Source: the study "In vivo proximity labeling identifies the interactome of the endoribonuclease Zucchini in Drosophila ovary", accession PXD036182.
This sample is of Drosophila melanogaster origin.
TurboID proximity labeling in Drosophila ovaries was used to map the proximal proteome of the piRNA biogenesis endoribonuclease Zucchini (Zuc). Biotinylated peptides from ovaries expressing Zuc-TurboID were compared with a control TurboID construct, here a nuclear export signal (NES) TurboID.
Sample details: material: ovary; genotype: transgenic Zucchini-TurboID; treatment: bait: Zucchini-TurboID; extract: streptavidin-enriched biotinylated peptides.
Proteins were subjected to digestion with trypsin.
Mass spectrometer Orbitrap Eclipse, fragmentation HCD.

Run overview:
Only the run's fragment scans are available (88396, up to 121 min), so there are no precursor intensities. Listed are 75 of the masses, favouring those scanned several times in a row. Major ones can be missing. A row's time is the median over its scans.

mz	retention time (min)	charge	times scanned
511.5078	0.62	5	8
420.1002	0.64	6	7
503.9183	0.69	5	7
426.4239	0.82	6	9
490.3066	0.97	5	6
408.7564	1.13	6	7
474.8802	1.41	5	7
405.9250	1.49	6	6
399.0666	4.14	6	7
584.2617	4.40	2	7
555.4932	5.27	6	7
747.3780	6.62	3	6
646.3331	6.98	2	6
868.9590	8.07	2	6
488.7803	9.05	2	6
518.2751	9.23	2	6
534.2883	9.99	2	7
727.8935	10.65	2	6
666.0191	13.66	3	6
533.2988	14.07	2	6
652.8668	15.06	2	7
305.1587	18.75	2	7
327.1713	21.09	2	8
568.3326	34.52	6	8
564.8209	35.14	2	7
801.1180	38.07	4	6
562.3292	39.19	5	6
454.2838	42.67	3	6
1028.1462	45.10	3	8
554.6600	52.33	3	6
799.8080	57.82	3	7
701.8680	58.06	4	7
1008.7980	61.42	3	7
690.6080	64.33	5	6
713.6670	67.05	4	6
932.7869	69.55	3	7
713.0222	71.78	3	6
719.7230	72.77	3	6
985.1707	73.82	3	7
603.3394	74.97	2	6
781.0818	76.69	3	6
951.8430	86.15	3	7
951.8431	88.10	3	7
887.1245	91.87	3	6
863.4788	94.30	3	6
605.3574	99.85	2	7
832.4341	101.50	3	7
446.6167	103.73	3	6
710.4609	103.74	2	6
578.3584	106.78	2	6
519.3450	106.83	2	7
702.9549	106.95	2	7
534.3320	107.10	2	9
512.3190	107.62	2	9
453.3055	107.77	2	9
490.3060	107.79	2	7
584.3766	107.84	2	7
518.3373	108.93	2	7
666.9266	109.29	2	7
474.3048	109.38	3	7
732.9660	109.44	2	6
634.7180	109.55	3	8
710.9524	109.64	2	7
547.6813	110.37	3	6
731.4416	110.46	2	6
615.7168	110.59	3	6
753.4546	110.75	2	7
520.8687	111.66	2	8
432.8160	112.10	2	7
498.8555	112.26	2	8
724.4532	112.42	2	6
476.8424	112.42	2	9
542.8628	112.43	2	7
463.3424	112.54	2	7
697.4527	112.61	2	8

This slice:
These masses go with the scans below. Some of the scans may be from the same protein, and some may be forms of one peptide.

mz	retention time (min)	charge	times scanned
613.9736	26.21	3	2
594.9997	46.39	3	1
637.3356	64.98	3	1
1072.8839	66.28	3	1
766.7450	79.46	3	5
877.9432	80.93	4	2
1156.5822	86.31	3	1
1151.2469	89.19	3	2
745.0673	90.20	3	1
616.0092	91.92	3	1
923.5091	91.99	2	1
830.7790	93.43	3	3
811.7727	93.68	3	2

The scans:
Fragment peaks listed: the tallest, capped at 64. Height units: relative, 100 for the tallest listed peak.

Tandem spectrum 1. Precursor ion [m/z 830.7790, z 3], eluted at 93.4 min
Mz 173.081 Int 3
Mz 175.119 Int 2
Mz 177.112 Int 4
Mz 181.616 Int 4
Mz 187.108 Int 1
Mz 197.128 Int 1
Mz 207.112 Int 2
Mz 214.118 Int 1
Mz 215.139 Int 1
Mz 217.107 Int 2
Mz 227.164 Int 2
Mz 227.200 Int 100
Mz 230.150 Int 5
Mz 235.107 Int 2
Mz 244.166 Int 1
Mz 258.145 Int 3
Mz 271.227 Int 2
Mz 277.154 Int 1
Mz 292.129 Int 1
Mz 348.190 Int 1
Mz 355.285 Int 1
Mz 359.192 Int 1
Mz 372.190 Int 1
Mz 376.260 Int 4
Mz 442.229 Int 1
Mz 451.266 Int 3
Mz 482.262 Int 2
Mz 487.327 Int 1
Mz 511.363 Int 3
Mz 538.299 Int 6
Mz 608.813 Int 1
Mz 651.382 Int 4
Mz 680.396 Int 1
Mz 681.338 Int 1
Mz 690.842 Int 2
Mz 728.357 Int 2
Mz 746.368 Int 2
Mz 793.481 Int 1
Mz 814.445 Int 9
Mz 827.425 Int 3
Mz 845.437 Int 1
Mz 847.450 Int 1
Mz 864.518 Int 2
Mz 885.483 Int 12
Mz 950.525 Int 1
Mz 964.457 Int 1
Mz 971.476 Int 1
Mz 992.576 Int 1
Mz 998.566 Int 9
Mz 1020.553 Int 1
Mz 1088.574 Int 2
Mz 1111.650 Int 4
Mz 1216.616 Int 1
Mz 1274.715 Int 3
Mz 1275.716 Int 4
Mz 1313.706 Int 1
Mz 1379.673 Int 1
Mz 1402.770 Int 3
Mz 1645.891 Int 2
Fragment matches:
175.12	y1
230.15	a2
258.15	b2
348.19	internal-LAY
359.19	b3
372.19	internal-SGVQ
442.23	b4-H2O
451.27	y3
538.30	y4
651.38	y5
728.36	b7-H2O
746.37	b7
814.45	y6
827.43	b8-H2O
845.44	b8
885.48	y7
971.48	b10-H2O
998.57	y8
1111.65	y9
1216.62	b12
1274.72	y10
1275.72	y10 isotope
1379.67	b13
1402.77	y11
1645.89	y14
Best match: [Carbamidomethyl]-SLTTGQTVSGVQYLLAYLSYIR
Confidence in the match: 65%
Alternatives: another sequence or form, 35%
Source protein: Signal recognition particle subunit SRP68 (Srp68, Q9VSS2), if the peptide is right

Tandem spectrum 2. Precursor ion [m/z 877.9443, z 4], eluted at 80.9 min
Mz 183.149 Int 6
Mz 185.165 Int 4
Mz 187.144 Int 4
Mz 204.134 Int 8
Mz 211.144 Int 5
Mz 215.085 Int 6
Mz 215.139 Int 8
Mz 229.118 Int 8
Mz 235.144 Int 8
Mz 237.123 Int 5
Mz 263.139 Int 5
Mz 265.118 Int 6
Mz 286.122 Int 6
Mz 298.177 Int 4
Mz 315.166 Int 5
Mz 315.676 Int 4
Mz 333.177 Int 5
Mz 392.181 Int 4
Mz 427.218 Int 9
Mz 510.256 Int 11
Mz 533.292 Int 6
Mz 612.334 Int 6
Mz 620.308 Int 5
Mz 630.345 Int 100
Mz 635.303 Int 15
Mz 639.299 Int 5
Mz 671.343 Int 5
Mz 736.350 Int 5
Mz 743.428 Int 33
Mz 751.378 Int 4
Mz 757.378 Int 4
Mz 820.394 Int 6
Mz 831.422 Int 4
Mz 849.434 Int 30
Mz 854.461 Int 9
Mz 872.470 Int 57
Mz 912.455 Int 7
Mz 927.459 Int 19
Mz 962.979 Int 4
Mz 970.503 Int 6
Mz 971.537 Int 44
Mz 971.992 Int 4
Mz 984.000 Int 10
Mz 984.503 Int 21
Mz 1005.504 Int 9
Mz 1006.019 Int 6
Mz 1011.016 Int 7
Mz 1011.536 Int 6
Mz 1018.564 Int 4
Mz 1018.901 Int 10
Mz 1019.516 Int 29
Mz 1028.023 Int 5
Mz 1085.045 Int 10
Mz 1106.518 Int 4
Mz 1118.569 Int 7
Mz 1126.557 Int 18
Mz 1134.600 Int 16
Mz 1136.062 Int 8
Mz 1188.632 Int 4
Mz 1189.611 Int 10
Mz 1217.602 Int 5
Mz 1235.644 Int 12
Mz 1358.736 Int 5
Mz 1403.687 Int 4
Fragment matches: none made
Best match: no confident match

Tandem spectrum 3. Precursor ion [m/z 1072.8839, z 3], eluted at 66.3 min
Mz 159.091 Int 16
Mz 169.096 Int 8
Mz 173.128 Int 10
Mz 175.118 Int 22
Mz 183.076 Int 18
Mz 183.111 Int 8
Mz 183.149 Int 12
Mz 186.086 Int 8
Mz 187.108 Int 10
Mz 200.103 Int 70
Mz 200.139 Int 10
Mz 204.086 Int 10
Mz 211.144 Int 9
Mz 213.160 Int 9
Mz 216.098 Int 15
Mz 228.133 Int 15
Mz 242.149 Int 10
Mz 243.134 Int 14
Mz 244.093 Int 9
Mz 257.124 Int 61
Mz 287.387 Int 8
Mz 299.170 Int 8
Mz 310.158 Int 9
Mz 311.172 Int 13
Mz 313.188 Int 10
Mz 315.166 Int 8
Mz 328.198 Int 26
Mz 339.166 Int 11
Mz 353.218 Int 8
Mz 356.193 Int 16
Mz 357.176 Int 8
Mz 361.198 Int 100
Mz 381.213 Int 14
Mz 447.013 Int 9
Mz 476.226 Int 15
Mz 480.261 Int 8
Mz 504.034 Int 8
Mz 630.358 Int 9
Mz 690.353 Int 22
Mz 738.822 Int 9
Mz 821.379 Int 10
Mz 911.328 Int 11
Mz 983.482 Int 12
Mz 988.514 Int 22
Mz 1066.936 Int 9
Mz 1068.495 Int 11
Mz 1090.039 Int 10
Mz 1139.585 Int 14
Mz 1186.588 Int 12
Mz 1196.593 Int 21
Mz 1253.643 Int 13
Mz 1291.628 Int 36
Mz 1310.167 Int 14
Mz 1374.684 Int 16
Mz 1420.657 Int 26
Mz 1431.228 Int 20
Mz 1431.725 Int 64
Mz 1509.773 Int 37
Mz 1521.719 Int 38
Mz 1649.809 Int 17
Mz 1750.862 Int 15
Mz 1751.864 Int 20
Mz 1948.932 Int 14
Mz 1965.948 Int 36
Fragment matches:
159.09	immonium W
169.10	internal-VS-H2O
175.12	y1
183.08	b2-NH3
186.09	internal-QG
187.11	internal-VS
200.10	b2
200.14	internal-NL-CO
213.16	internal-VL
216.10	internal-SQ
228.13	internal-NL
242.15	internal-LQ
243.13	internal-LE
244.09	internal-EN
257.12	b3
299.17	internal-GLQ
315.17	internal-VSQ
328.20	a4
339.17	b4-NH3
356.19	b4
357.18	internal-LEN
361.20	y2
476.23	y3
690.35	y5
983.48	y17++
988.51	y8
1186.59	y10-H2O
1196.59	y21++
1291.63	y11
1310.17	y23++
1374.68	y24++
1420.66	y12
1431.23	y25++
1431.73	y25++ isotope
1521.72	y13
1649.81	y14
1750.86	y15
1751.86	y15 isotope
1948.93	y17-NH3
1965.95	y17
Best match: AQGVLENLDVLVSQTKTESSEGLQTIDWR
Confidence in the match: 99%
Source protein: Signal recognition particle subunit SRP68 (Srp68, Q9VSS2)

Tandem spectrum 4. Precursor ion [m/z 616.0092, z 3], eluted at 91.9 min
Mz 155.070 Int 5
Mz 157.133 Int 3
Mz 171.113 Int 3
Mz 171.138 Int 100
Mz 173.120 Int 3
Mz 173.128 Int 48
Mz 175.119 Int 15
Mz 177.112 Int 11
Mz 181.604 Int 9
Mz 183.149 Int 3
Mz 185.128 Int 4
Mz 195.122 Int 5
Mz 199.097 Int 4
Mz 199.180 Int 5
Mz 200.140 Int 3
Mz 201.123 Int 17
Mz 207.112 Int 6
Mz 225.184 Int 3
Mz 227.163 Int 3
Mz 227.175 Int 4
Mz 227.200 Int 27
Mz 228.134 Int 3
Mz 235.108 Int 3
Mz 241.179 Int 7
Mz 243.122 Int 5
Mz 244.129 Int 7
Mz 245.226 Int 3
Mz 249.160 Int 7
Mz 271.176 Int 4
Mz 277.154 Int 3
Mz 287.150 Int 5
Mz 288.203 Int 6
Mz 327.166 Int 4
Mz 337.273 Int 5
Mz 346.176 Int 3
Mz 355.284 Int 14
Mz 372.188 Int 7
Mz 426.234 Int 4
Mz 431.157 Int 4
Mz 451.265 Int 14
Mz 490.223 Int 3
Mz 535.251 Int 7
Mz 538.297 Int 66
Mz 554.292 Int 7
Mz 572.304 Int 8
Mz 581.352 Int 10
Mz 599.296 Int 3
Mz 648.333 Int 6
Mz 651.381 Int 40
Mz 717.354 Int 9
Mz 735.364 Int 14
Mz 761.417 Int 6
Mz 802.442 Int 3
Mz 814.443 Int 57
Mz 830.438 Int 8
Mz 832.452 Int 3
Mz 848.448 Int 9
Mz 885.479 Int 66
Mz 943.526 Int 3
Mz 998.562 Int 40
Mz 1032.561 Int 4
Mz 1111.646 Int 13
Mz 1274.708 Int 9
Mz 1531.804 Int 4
Fragment matches:
157.13	internal-LA-CO
173.13	a2
175.12	y1
185.13	internal-LA
199.18	internal-LL-CO
200.14	internal-VQ-CO
201.12	b2
207.11	internal-AY-CO
227.18	internal-LL
228.13	internal-VQ
235.11	internal-AY
244.13	internal-VSG
249.16	internal-YL-CO
271.18	y2-NH3
277.15	internal-YL
288.20	y2
327.17	b4-H2O
372.19	internal-SGVQ
426.23	b5-H2O
451.27	y3
538.30	y4
554.29	b6-H2O
572.30	b6
651.38	y5
717.35	b7-H2O
735.36	b7
814.44	y6
830.44	b8-H2O
848.45	b8
885.48	y7
943.53	b9-H2O
998.56	y8
1032.56	b10
1111.65	y9
1274.71	y10
Best match: TVSGVQYLLAYLSYIR
Confidence in the match: 99%
Source protein: Signal recognition particle subunit SRP68 (Srp68, Q9VSS2)

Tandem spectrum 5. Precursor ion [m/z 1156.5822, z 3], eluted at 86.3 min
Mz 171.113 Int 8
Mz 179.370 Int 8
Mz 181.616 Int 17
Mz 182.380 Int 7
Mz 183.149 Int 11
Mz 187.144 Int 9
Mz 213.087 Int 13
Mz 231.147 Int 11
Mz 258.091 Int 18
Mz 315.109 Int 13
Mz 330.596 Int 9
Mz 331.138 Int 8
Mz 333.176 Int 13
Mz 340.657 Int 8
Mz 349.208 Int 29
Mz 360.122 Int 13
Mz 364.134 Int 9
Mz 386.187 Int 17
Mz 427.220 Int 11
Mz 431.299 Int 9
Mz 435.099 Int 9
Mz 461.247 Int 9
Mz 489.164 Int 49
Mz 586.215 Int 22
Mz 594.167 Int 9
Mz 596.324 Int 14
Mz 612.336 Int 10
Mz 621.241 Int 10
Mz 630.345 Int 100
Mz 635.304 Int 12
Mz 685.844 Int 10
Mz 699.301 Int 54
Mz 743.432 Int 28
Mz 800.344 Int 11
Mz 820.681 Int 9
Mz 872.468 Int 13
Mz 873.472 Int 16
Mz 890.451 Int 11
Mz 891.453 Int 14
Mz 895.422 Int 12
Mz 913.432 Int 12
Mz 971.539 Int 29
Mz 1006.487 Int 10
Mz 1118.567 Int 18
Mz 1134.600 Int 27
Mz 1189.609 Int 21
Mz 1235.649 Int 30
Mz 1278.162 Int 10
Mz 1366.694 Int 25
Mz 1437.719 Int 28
Fragment matches:
187.14	a2
213.09	internal-PD
258.09	internal-PC[Carbamidomethyl]
333.18	y3
360.12	internal-PDM[Oxidation]
386.19	internal-PC[Carbamidomethyl]K
427.22	b4
489.16	internal-PDM[Oxidation]E
586.22	internal-PDM[Oxidation]EP
596.32	internal-PIPC[Carbamidomethyl]K
612.34	y6-H2O
630.35	y6
699.30	internal-PDM[Oxidation]EPI
743.43	y7
800.34	b7
872.47	y8
895.42	b8-H2O
913.43	b8
971.54	y9
1134.60	y10
1235.65	y11
1278.16	y22++
1366.69	y12
1437.72	y13
Best match: LTPDM[Oxidation]EPIPC[Carbamidomethyl]KPIFFDLAMTYVELPSLEGK
Confidence in the match: 90%
Source protein: Signal recognition particle subunit SRP68 (Srp68, Q9VSS2)

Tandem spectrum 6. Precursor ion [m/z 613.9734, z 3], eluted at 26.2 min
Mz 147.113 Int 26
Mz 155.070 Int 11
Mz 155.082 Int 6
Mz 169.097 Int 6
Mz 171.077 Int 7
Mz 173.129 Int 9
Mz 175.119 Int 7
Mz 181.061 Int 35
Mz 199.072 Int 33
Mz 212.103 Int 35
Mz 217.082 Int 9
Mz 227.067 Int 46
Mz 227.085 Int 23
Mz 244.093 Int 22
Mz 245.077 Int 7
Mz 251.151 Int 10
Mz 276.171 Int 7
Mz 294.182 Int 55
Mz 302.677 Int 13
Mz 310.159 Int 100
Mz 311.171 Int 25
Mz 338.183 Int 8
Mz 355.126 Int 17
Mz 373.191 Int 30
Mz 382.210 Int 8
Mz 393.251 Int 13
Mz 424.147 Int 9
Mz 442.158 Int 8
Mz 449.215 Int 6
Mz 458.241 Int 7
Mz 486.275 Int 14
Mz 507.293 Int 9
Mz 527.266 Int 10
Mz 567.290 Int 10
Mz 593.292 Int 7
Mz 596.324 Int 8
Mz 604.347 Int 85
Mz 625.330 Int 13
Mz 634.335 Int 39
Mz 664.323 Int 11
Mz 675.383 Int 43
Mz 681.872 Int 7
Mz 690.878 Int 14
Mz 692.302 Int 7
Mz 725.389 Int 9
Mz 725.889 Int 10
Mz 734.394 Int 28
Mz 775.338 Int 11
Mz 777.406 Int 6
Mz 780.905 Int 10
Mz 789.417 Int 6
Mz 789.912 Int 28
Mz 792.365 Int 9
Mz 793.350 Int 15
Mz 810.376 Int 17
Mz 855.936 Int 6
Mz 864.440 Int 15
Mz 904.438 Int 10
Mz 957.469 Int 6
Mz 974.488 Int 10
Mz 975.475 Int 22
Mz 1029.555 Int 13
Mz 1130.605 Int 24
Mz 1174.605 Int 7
Fragment matches:
147.11	y1
169.10	internal-AP
212.10	internal-PN
217.08	a2
227.07	b2-H2O
244.09	internal-DQ
245.08	b2
251.15	internal-LH
276.17	y2-H2O
294.18	y2
302.68	y5++
311.17	internal-PNV
338.18	internal-SLH
355.13	b3-H2O
382.21	internal-APNV
393.25	y3
442.16	b4-H2O
458.24	internal-PNVF
507.29	y4
527.27	internal-TK[Biotin]A
593.29	internal-HTK[Biotin]
604.35	y5
625.33	y9-H2O++
634.34	y9++
664.32	internal-HTK[Biotin]A
675.38	y6
681.87	y10-H2O++
690.88	y10++
692.30	b6-H2O
725.39	y11-H2O++
725.89	y11-H2O++ isotope
734.39	y11++
789.42	y12-H2O++
789.91	y12-NH3++
793.35	b7-H2O
855.94	y13++
1029.56	y7
1130.61	y8
Best match: EDQSLHTK[Biotin]APNVFK
Confidence in the match: 90%
Source protein: Signal recognition particle subunit SRP68 (Srp68, Q9VSS2)

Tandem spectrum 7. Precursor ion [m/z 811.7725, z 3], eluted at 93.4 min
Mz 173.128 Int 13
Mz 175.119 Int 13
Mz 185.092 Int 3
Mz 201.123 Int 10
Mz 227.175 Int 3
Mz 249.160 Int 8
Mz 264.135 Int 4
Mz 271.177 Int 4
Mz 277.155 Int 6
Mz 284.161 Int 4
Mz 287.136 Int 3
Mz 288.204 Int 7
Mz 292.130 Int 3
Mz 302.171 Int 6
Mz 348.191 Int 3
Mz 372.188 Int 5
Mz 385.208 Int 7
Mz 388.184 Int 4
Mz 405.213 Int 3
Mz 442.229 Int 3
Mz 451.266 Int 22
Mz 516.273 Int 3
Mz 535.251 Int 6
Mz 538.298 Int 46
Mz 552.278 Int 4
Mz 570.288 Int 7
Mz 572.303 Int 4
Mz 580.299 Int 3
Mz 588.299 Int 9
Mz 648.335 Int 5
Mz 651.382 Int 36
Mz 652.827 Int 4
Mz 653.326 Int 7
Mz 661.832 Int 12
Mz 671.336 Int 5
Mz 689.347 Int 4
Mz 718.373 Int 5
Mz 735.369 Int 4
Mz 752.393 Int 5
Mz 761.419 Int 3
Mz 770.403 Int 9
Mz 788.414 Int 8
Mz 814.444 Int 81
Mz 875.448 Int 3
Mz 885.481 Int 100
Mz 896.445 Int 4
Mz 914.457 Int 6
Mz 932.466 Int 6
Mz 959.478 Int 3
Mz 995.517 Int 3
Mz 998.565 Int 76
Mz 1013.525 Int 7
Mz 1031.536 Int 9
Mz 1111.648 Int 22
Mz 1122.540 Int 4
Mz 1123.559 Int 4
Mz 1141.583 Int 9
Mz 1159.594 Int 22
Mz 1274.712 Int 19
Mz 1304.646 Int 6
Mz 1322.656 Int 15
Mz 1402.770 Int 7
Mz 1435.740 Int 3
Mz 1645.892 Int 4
Compared with scan 4, the neutral mass is about 587.29 Da heavier. Shared peaks include that scan's y3, y4, y5, y6, y7, y8, y9 and y10. Shifted by that mass: scan 4's b2 to 788.41 (b8 here), b6 to 1159.59 (b12 here), b7 to 1322.66 (b13 here), b8 to 1435.74 (b14 here).
Fragment matches:
173.13	a2
175.12	y1
201.12	b2
227.18	internal-LL
249.16	internal-YL-CO
264.14	internal-QY-CO
271.18	y2-NH3
277.16	internal-YL
284.16	b3-H2O
287.14	internal-TGQ
288.20	y2
292.13	internal-QY
302.17	b3
348.19	internal-LAY
372.19	internal-SGVQ
385.21	b4-H2O
388.18	internal-TTGQ
405.21	internal-QYL
442.23	b5-H2O
451.27	y3
538.30	y4
570.29	b6-H2O
588.30	b6
651.38	y5
671.34	b7-H2O
689.35	b7
770.40	b8-H2O
788.41	b8
814.44	y6
875.45	b9
885.48	y7
914.46	b10-H2O
932.47	b10
998.57	y8
1013.53	b11-H2O
1031.54	b11
1111.65	y9
1141.58	b12-H2O
1159.59	b12
1274.71	y10
1304.65	b13-H2O
1322.66	b13
1402.77	y11
1435.74	b14
1645.89	y14
Best match: SLTTGQTVSGVQYLLAYLSYIR
Confidence in the match: 99%
Source protein: Signal recognition particle subunit SRP68 (Srp68, Q9VSS2)

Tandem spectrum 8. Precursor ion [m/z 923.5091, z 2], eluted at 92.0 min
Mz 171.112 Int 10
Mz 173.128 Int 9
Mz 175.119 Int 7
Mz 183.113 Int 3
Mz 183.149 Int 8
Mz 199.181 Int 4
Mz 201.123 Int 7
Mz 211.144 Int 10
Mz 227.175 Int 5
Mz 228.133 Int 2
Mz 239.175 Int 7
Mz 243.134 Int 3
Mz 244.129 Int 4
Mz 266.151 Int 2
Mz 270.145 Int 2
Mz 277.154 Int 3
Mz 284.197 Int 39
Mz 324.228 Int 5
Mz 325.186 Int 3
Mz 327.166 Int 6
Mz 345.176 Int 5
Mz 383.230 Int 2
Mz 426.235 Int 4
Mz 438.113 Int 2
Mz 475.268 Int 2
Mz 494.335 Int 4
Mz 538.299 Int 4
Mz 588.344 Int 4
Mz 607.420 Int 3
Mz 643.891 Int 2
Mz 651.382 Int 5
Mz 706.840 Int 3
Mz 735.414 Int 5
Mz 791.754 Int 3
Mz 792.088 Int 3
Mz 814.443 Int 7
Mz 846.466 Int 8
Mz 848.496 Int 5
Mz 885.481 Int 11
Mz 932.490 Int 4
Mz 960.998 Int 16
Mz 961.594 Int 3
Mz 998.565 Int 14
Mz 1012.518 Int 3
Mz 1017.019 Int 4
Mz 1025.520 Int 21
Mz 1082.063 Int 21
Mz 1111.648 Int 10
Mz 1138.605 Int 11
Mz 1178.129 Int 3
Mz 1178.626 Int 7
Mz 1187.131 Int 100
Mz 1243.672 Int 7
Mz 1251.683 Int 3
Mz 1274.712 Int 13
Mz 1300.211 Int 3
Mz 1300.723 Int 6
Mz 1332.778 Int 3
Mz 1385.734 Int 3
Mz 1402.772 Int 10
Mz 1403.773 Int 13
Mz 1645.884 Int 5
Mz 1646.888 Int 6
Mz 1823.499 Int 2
The same neutral mass as scan 4, in a different charge state and at about the same time. Recurring here: that scan's y1, y4, y5, y6, y7, y8, y9 and y10.
Fragment matches:
173.13	a2
175.12	y1
183.11	b2-H2O
201.12	b2
244.13	internal-VSG
270.15	b3-H2O
327.17	b4-H2O
345.18	b4
426.24	b5-H2O
538.30	y4
651.38	y5
814.44	y6
885.48	y7
998.57	y8
1111.65	y9
1274.71	y10
1385.73	y11-NH3
1402.77	y11
1403.77	y11 isotope
1645.88	y14
1646.89	y14 isotope
Best match: TVSGVQYLLAYLSYIR
Confidence in the match: 99%
Source protein: Signal recognition particle subunit SRP68 (Srp68, Q9VSS2)

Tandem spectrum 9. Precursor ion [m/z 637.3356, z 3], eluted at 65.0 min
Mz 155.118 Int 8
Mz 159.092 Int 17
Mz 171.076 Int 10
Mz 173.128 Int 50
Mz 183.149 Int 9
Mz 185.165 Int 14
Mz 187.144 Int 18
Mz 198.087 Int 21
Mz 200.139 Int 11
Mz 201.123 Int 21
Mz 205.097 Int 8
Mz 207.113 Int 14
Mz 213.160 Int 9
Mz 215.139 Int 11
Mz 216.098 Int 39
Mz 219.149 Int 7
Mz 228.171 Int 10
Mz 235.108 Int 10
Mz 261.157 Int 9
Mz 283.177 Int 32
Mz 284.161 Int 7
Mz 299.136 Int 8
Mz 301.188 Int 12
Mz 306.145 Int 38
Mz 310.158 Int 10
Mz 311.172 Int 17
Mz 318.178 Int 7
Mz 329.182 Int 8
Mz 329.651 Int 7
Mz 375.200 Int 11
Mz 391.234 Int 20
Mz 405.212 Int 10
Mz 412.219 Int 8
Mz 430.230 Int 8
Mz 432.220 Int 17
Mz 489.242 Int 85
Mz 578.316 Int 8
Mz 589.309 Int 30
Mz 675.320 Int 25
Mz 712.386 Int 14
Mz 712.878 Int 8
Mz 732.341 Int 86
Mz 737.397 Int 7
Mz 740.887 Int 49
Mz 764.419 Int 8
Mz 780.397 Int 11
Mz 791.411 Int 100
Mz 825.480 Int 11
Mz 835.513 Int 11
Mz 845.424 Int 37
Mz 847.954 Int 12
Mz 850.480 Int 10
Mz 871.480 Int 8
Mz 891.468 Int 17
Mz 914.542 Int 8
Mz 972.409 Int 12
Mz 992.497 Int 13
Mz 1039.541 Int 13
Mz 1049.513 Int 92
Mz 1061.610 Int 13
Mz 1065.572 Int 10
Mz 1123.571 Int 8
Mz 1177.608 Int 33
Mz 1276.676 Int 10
Fragment matches:
159.09	immonium W
173.13	internal-SI-CO
187.14	internal-IT-CO
198.09	b3-H2O
201.12	internal-SI
205.10	internal-GF
215.14	internal-IT
216.10	b3
228.17	internal-VK
261.16	y2
301.19	a4
306.15	internal-TGF
311.17	b4-H2O
318.18	y3
329.18	b4
329.65	y7-NH3++
375.20	y4
405.21	internal-TGFV
412.22	b5-H2O
430.23	b5
432.22	y5
489.24	y6
589.31	y12++
675.32	y7
732.34	y8
740.89	y15++
791.41	y16++
845.42	y9
847.95	y17++
891.47	y18++
992.50	y10
1049.51	y11
1065.57	b11
1177.61	y12
1276.68	y13
Best match: GASITGFVKGFLGWGGGGNK
Confidence in the match: 99%
Source protein: Signal recognition particle subunit SRP68 (Srp68, Q9VSS2)

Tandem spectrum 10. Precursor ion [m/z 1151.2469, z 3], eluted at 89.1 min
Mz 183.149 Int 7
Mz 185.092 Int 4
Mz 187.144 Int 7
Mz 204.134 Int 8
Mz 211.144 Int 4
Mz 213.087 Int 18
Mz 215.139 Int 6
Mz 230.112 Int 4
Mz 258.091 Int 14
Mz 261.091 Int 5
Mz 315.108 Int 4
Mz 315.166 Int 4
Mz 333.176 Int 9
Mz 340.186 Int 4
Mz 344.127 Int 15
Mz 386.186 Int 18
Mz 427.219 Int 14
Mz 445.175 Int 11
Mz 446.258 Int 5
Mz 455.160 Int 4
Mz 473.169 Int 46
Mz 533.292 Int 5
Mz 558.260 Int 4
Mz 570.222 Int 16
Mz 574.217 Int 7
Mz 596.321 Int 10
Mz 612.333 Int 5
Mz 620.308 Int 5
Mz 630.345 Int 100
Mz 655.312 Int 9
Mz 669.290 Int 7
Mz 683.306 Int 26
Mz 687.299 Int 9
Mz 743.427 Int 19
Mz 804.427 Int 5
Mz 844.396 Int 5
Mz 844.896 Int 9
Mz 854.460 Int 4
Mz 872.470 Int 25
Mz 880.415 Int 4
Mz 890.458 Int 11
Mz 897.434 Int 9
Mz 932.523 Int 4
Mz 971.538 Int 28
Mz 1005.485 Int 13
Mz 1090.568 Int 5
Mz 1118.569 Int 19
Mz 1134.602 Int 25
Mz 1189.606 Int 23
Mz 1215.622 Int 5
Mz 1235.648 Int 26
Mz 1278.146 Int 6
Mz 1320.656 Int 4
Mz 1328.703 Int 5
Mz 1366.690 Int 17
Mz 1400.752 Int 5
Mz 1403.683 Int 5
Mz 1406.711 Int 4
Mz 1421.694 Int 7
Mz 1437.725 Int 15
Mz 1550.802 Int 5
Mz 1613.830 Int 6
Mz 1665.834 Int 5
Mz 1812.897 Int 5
Relative to scan 5, the neutral mass is about 16.01 Da lighter. Recurring here: scan 5's y7, y8, y9, y10, y11, y12, y13 and y22++. Moved by the same mass: that scan's b8 to 897.43.
Fragment matches:
183.15	internal-PI-CO
185.09	internal-PS
187.14	a2
204.13	y2
211.14	internal-PI
213.09	internal-PD
215.14	b2
258.09	internal-PC[Carbamidomethyl]
261.09	internal-ME
315.17	y3-H2O
333.18	y3
340.19	internal-EPI
344.13	internal-PDM
386.19	internal-PC[Carbamidomethyl]K
427.22	b4
445.18	internal-TPDM
446.26	y4
473.17	internal-PDME
533.29	y5
558.26	b5
570.22	internal-PDMEP
596.32	internal-PIPC[Carbamidomethyl]K
612.33	y6-H2O
620.31	internal-PIFFD
630.35	y6
669.29	b6-H2O
683.31	internal-PDMEPI
687.30	b6
743.43	y7
854.46	y8-H2O
872.47	y8
897.43	b8
971.54	y9
1134.60	y10
1235.65	y11
1278.15	y22++
1366.69	y12
1437.73	y13
1550.80	y14
1665.83	y15
1812.90	y16
Best match: LTPDMEPIPC[Carbamidomethyl]KPIFFDLAMTYVELPSLEGK
Confidence in the match: 99%
Source protein: Signal recognition particle subunit SRP68 (Srp68, Q9VSS2)

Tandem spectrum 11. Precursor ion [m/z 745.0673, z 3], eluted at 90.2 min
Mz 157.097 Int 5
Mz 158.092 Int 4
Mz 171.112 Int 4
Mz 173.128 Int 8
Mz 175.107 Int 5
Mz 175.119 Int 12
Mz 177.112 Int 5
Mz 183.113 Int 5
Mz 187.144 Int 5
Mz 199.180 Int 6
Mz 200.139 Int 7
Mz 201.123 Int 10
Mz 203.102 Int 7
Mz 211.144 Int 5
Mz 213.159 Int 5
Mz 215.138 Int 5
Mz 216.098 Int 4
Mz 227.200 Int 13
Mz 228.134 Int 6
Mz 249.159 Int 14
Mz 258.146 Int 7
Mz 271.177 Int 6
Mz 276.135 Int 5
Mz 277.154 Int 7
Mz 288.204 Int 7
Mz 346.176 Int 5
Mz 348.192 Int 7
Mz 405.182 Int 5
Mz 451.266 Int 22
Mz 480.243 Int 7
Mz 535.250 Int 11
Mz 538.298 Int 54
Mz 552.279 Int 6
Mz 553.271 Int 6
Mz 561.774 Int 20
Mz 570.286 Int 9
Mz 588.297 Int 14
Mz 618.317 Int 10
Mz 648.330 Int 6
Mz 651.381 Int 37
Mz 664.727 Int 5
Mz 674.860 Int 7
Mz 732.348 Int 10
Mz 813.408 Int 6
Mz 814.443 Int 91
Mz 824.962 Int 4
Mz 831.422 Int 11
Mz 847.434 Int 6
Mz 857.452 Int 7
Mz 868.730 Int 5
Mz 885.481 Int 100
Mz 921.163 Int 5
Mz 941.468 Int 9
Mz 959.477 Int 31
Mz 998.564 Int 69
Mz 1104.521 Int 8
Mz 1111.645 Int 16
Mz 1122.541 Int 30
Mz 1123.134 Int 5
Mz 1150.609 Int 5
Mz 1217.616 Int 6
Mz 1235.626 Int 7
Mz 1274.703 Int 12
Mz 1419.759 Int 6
Relative to scan 7, the neutral mass is about 200.12 Da lighter. Recurring here: that scan's y3, y4, y5, y6, y7, y8, y9 and y10. Moved by the same mass: that scan's b8 to 588.30 (b6 here), b10 to 732.35 (b8 here), b11 to 831.42 (b9 here), b12 to 959.48 (b10 here), b13 to 1122.54 (b11 here).
Fragment matches:
157.10	internal-GV
158.09	y1-NH3
173.13	internal-TV-CO
175.11	a2
175.12	y1
183.11	internal-TV-H2O
200.14	internal-VQ-CO
201.12	internal-TV
203.10	b2
228.13	internal-VQ
249.16	internal-YL-CO
271.18	y2-NH3
277.15	internal-YL
288.20	y2
348.19	internal-LAY
451.27	y3
538.30	y4
570.29	b6-H2O
588.30	b6
651.38	y5
732.35	b8
813.41	b9-H2O
814.44	y6
831.42	b9
885.48	y7
941.47	b10-H2O
959.48	b10
998.56	y8
1104.52	b11-H2O
1111.65	y9
1122.54	b11
1217.62	b12-H2O
1235.63	b12
1274.70	y10
Best match: TTGQTVSGVQYLLAYLSYIR
Confidence in the match: 99%
Source protein: Signal recognition particle subunit SRP68 (Srp68, Q9VSS2)

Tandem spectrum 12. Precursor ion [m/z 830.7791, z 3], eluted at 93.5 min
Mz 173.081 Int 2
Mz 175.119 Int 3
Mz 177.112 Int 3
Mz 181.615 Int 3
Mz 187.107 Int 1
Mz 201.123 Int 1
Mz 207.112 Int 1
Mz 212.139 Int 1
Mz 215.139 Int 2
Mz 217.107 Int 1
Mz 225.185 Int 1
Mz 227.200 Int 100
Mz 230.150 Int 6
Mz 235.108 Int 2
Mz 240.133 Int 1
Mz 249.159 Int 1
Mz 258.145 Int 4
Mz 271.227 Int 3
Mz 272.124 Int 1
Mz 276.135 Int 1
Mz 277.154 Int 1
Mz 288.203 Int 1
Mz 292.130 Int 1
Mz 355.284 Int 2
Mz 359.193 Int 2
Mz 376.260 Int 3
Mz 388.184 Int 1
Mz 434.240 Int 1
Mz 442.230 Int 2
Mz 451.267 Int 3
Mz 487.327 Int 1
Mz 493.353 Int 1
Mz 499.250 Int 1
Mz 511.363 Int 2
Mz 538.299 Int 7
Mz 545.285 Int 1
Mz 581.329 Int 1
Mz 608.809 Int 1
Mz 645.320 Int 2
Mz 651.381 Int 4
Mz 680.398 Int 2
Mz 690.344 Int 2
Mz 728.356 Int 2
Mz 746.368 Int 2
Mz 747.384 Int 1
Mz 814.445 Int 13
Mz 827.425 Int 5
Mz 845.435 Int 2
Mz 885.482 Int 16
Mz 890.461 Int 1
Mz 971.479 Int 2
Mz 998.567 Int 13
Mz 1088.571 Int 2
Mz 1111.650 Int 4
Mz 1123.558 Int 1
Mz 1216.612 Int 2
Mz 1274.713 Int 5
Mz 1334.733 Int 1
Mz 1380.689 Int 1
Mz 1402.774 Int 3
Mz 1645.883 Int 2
Relative to scan 7, the neutral mass is about 57.02 Da heavier. Recurring here: that scan's y5, y6, y7, y8, y9, y10, y11 and y14. Moved by the same mass: scan 7's b2 to 258.15, b3 to 359.19, b6 to 645.32, b7 to 746.37, b8 to 845.44.
Fragment matches:
175.12	y1
187.11	internal-VS
201.12	internal-TV
207.11	internal-AY-CO
215.14	internal-LT
230.15	a2
235.11	internal-AY
240.13	b2-H2O
249.16	internal-YL-CO
258.15	b2
277.15	internal-YL
288.20	y2
292.13	internal-QY
359.19	b3
388.18	internal-TTGQ
434.24	y3-NH3
442.23	b4-H2O
451.27	y3
499.25	b5-H2O
538.30	y4
645.32	b6
651.38	y5
728.36	b7-H2O
746.37	b7
814.45	y6
827.43	b8-H2O
845.44	b8
885.48	y7
971.48	b10-H2O
998.57	y8
1111.65	y9
1216.61	b12
1274.71	y10
1402.77	y11
1645.88	y14
Best match: [Carbamidomethyl]-SLTTGQTVSGVQYLLAYLSYIR
Confidence in the match: 70%
Alternatives: another sequence or form, 30%
Source protein: Signal recognition particle subunit SRP68 (Srp68, Q9VSS2), if the peptide is right

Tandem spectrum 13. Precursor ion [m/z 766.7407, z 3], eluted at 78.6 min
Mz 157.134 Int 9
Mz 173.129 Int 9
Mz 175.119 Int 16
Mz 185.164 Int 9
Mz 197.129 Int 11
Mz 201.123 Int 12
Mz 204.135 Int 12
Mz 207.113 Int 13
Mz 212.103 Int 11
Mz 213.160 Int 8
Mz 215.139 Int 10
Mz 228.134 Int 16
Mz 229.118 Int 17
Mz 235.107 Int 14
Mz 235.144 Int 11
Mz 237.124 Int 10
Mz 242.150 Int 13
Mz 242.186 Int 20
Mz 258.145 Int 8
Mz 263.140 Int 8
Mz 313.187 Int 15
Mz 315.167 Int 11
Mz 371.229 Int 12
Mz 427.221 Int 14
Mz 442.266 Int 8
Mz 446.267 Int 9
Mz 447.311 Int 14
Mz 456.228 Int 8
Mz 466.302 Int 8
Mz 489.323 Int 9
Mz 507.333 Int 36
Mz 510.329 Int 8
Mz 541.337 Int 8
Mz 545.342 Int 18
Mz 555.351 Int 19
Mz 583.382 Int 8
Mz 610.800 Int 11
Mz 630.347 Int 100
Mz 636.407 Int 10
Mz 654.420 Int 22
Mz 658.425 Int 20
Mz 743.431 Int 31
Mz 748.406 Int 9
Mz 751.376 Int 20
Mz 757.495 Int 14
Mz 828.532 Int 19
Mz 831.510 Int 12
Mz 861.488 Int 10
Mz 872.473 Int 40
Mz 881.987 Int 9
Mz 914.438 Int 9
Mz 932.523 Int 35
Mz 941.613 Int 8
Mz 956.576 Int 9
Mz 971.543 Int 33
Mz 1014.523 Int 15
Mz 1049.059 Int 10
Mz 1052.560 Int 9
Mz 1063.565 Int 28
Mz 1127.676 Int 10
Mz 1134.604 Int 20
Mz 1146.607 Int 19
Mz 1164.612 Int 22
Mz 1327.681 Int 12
Relative to scan 10, this peptide measures about 1153.52 Da lighter. The peaks in common include that scan's y2, y6, y7, y8, y9 and y10.
Fragment matches:
173.13	internal-SL-CO
201.12	internal-SL
204.14	y2
229.12	internal-DL
235.14	b4-NH3++
258.15	y5-H2O++
263.14	internal-YV
315.17	y3-H2O
427.22	internal-ELPS
630.35	y6
743.43	y7
748.41	b6
861.49	b7
872.47	y8
932.52	b8
971.54	y9
1063.57	b9
1134.60	y10
1146.61	b10-H2O
1164.61	b10
1327.68	b11
Best match: KPIFFDLAMTYVELPSLEGK
Confidence in the match: 99%
Source protein: Signal recognition particle subunit SRP68 (Srp68, Q9VSS2)

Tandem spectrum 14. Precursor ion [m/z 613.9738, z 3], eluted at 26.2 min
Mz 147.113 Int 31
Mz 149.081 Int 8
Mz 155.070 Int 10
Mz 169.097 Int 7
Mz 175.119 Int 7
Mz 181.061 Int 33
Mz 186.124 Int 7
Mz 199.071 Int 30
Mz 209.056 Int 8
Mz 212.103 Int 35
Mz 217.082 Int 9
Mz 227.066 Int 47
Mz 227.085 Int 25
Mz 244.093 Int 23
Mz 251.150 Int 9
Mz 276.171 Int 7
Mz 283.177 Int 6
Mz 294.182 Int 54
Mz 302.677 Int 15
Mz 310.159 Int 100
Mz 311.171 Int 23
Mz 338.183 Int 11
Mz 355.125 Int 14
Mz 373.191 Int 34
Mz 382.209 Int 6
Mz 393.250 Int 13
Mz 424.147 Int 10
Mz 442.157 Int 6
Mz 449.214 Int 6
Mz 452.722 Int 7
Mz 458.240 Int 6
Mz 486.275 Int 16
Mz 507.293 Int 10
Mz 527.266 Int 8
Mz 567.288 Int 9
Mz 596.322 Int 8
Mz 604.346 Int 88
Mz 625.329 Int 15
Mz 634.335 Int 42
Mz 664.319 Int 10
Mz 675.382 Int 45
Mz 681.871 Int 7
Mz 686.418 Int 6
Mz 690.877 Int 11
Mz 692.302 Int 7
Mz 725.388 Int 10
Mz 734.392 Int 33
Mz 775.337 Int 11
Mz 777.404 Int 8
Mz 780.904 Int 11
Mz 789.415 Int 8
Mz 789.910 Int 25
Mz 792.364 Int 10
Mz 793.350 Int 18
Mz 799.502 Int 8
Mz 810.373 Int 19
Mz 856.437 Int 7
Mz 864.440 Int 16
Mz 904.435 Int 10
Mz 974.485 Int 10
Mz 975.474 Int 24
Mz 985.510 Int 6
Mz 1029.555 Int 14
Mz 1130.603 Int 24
Same precursor as scan 6 and at about the same time. Shared peaks include that scan's y5, y5++, y6, y7, y8, y9++, y10++ and y11++.
Fragment matches:
147.11	y1
169.10	internal-AP
212.10	internal-PN
217.08	a2
227.07	b2-H2O
244.09	internal-DQ
251.15	internal-LH
276.17	y2-H2O
294.18	y2
302.68	y5++
311.17	internal-PNV
338.18	internal-SLH
355.13	b3-H2O
382.21	internal-APNV
393.25	y3
442.16	b4-H2O
458.24	internal-PNVF
507.29	y4
527.27	internal-TK[Biotin]A
604.35	y5
625.33	y9-H2O++
634.34	y9++
664.32	internal-HTK[Biotin]A
675.38	y6
681.87	y10-H2O++
690.88	y10++
692.30	b6-H2O
725.39	y11-H2O++
734.39	y11++
789.42	y12-H2O++
789.91	y12-NH3++
793.35	b7-H2O
1029.56	y7
1130.60	y8
Best match: EDQSLHTK[Biotin]APNVFK
Confidence in the match: 90%
Source protein: Signal recognition particle subunit SRP68 (Srp68, Q9VSS2)

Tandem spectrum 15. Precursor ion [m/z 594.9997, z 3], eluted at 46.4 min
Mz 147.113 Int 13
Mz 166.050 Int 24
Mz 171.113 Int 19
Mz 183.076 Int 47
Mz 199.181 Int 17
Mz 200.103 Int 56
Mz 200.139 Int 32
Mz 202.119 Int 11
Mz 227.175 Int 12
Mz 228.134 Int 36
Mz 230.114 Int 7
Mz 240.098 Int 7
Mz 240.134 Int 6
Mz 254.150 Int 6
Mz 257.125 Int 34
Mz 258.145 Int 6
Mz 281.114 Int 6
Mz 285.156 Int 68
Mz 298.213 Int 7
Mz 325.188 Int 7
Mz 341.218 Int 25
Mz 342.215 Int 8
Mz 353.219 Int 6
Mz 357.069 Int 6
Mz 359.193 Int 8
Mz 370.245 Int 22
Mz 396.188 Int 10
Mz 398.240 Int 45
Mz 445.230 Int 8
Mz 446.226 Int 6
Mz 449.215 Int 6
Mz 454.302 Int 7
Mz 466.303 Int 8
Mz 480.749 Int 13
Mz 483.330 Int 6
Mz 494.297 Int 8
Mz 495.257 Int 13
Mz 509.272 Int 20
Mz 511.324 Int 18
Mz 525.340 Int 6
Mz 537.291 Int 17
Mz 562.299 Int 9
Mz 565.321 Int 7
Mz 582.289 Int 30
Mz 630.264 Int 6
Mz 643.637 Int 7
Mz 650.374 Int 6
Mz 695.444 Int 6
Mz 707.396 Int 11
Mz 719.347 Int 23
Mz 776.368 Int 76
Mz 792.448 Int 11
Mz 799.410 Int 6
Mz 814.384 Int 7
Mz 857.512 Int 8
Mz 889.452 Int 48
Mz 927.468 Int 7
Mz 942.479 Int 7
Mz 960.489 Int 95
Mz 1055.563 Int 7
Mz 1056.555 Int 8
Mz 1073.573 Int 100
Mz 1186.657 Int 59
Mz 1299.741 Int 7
Fragment matches:
147.11	y1
171.11	internal-GI
183.08	b2-NH3
199.18	internal-II-CO
200.10	b2
200.14	internal-IN-CO
227.18	internal-II
228.13	internal-IN
240.10	b3-NH3
257.13	b3
258.15	y2-NH3
285.16	internal-GIN
298.21	internal-IIA
341.22	internal-INI
398.24	internal-GINI
445.23	y8++
454.30	internal-INII
480.75	y9++
495.26	y4
537.29	y10++
582.29	y5
650.37	y12++
707.40	y13++
719.35	y6
776.37	y7
792.45	y15++
889.45	y8
942.48	y9-H2O
960.49	y9
1055.56	y10-H2O
1056.56	y10-NH3
1073.57	y10
1186.66	y11
1299.74	y12
Best match: AQGINIIIALGHSGYQK
Confidence in the match: 99%
Source protein: 5'-nucleotidase (veil, Q7K0L5)

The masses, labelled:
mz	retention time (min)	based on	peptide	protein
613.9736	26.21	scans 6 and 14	EDQSLHTK[Biotin]APNVFK	Srp68
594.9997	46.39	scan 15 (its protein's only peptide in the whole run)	AQGINIIIALGHSGYQK	veil (rests on one peptide)
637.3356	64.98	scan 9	GASITGFVKGFLGWGGGGNK	Srp68
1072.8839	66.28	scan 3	AQGVLENLDVLVSQTKTESSEGLQTIDWR	Srp68
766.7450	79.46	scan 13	KPIFFDLAMTYVELPSLEGK	Srp68
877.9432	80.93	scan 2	unassigned	-
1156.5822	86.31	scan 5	LTPDM[Oxidation]EPIPC[Carbamidomethyl]KPIFFDLAMTYVELPSLEGK	Srp68
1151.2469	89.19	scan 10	LTPDMEPIPC[Carbamidomethyl]KPIFFDLAMTYVELPSLEGK	Srp68
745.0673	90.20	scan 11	TTGQTVSGVQYLLAYLSYIR	Srp68
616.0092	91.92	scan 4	TVSGVQYLLAYLSYIR	Srp68
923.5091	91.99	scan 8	TVSGVQYLLAYLSYIR	Srp68
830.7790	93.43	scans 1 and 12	[Carbamidomethyl]-SLTTGQTVSGVQYLLAYLSYIR (uncertain)	Srp68, if the peptide is right
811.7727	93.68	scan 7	SLTTGQTVSGVQYLLAYLSYIR	Srp68

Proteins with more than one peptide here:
- Scans 3, 4, 5, 6, 7, 8, 9, 10, 11, 13 and 14: 8 peptides of Signal recognition particle subunit SRP68 (Srp68, Q9VSS2). These scans cover residues 243-271, 335-356, 534-577 and 585-604 of its 604 residues. Scans 1 and 12 may belong here too.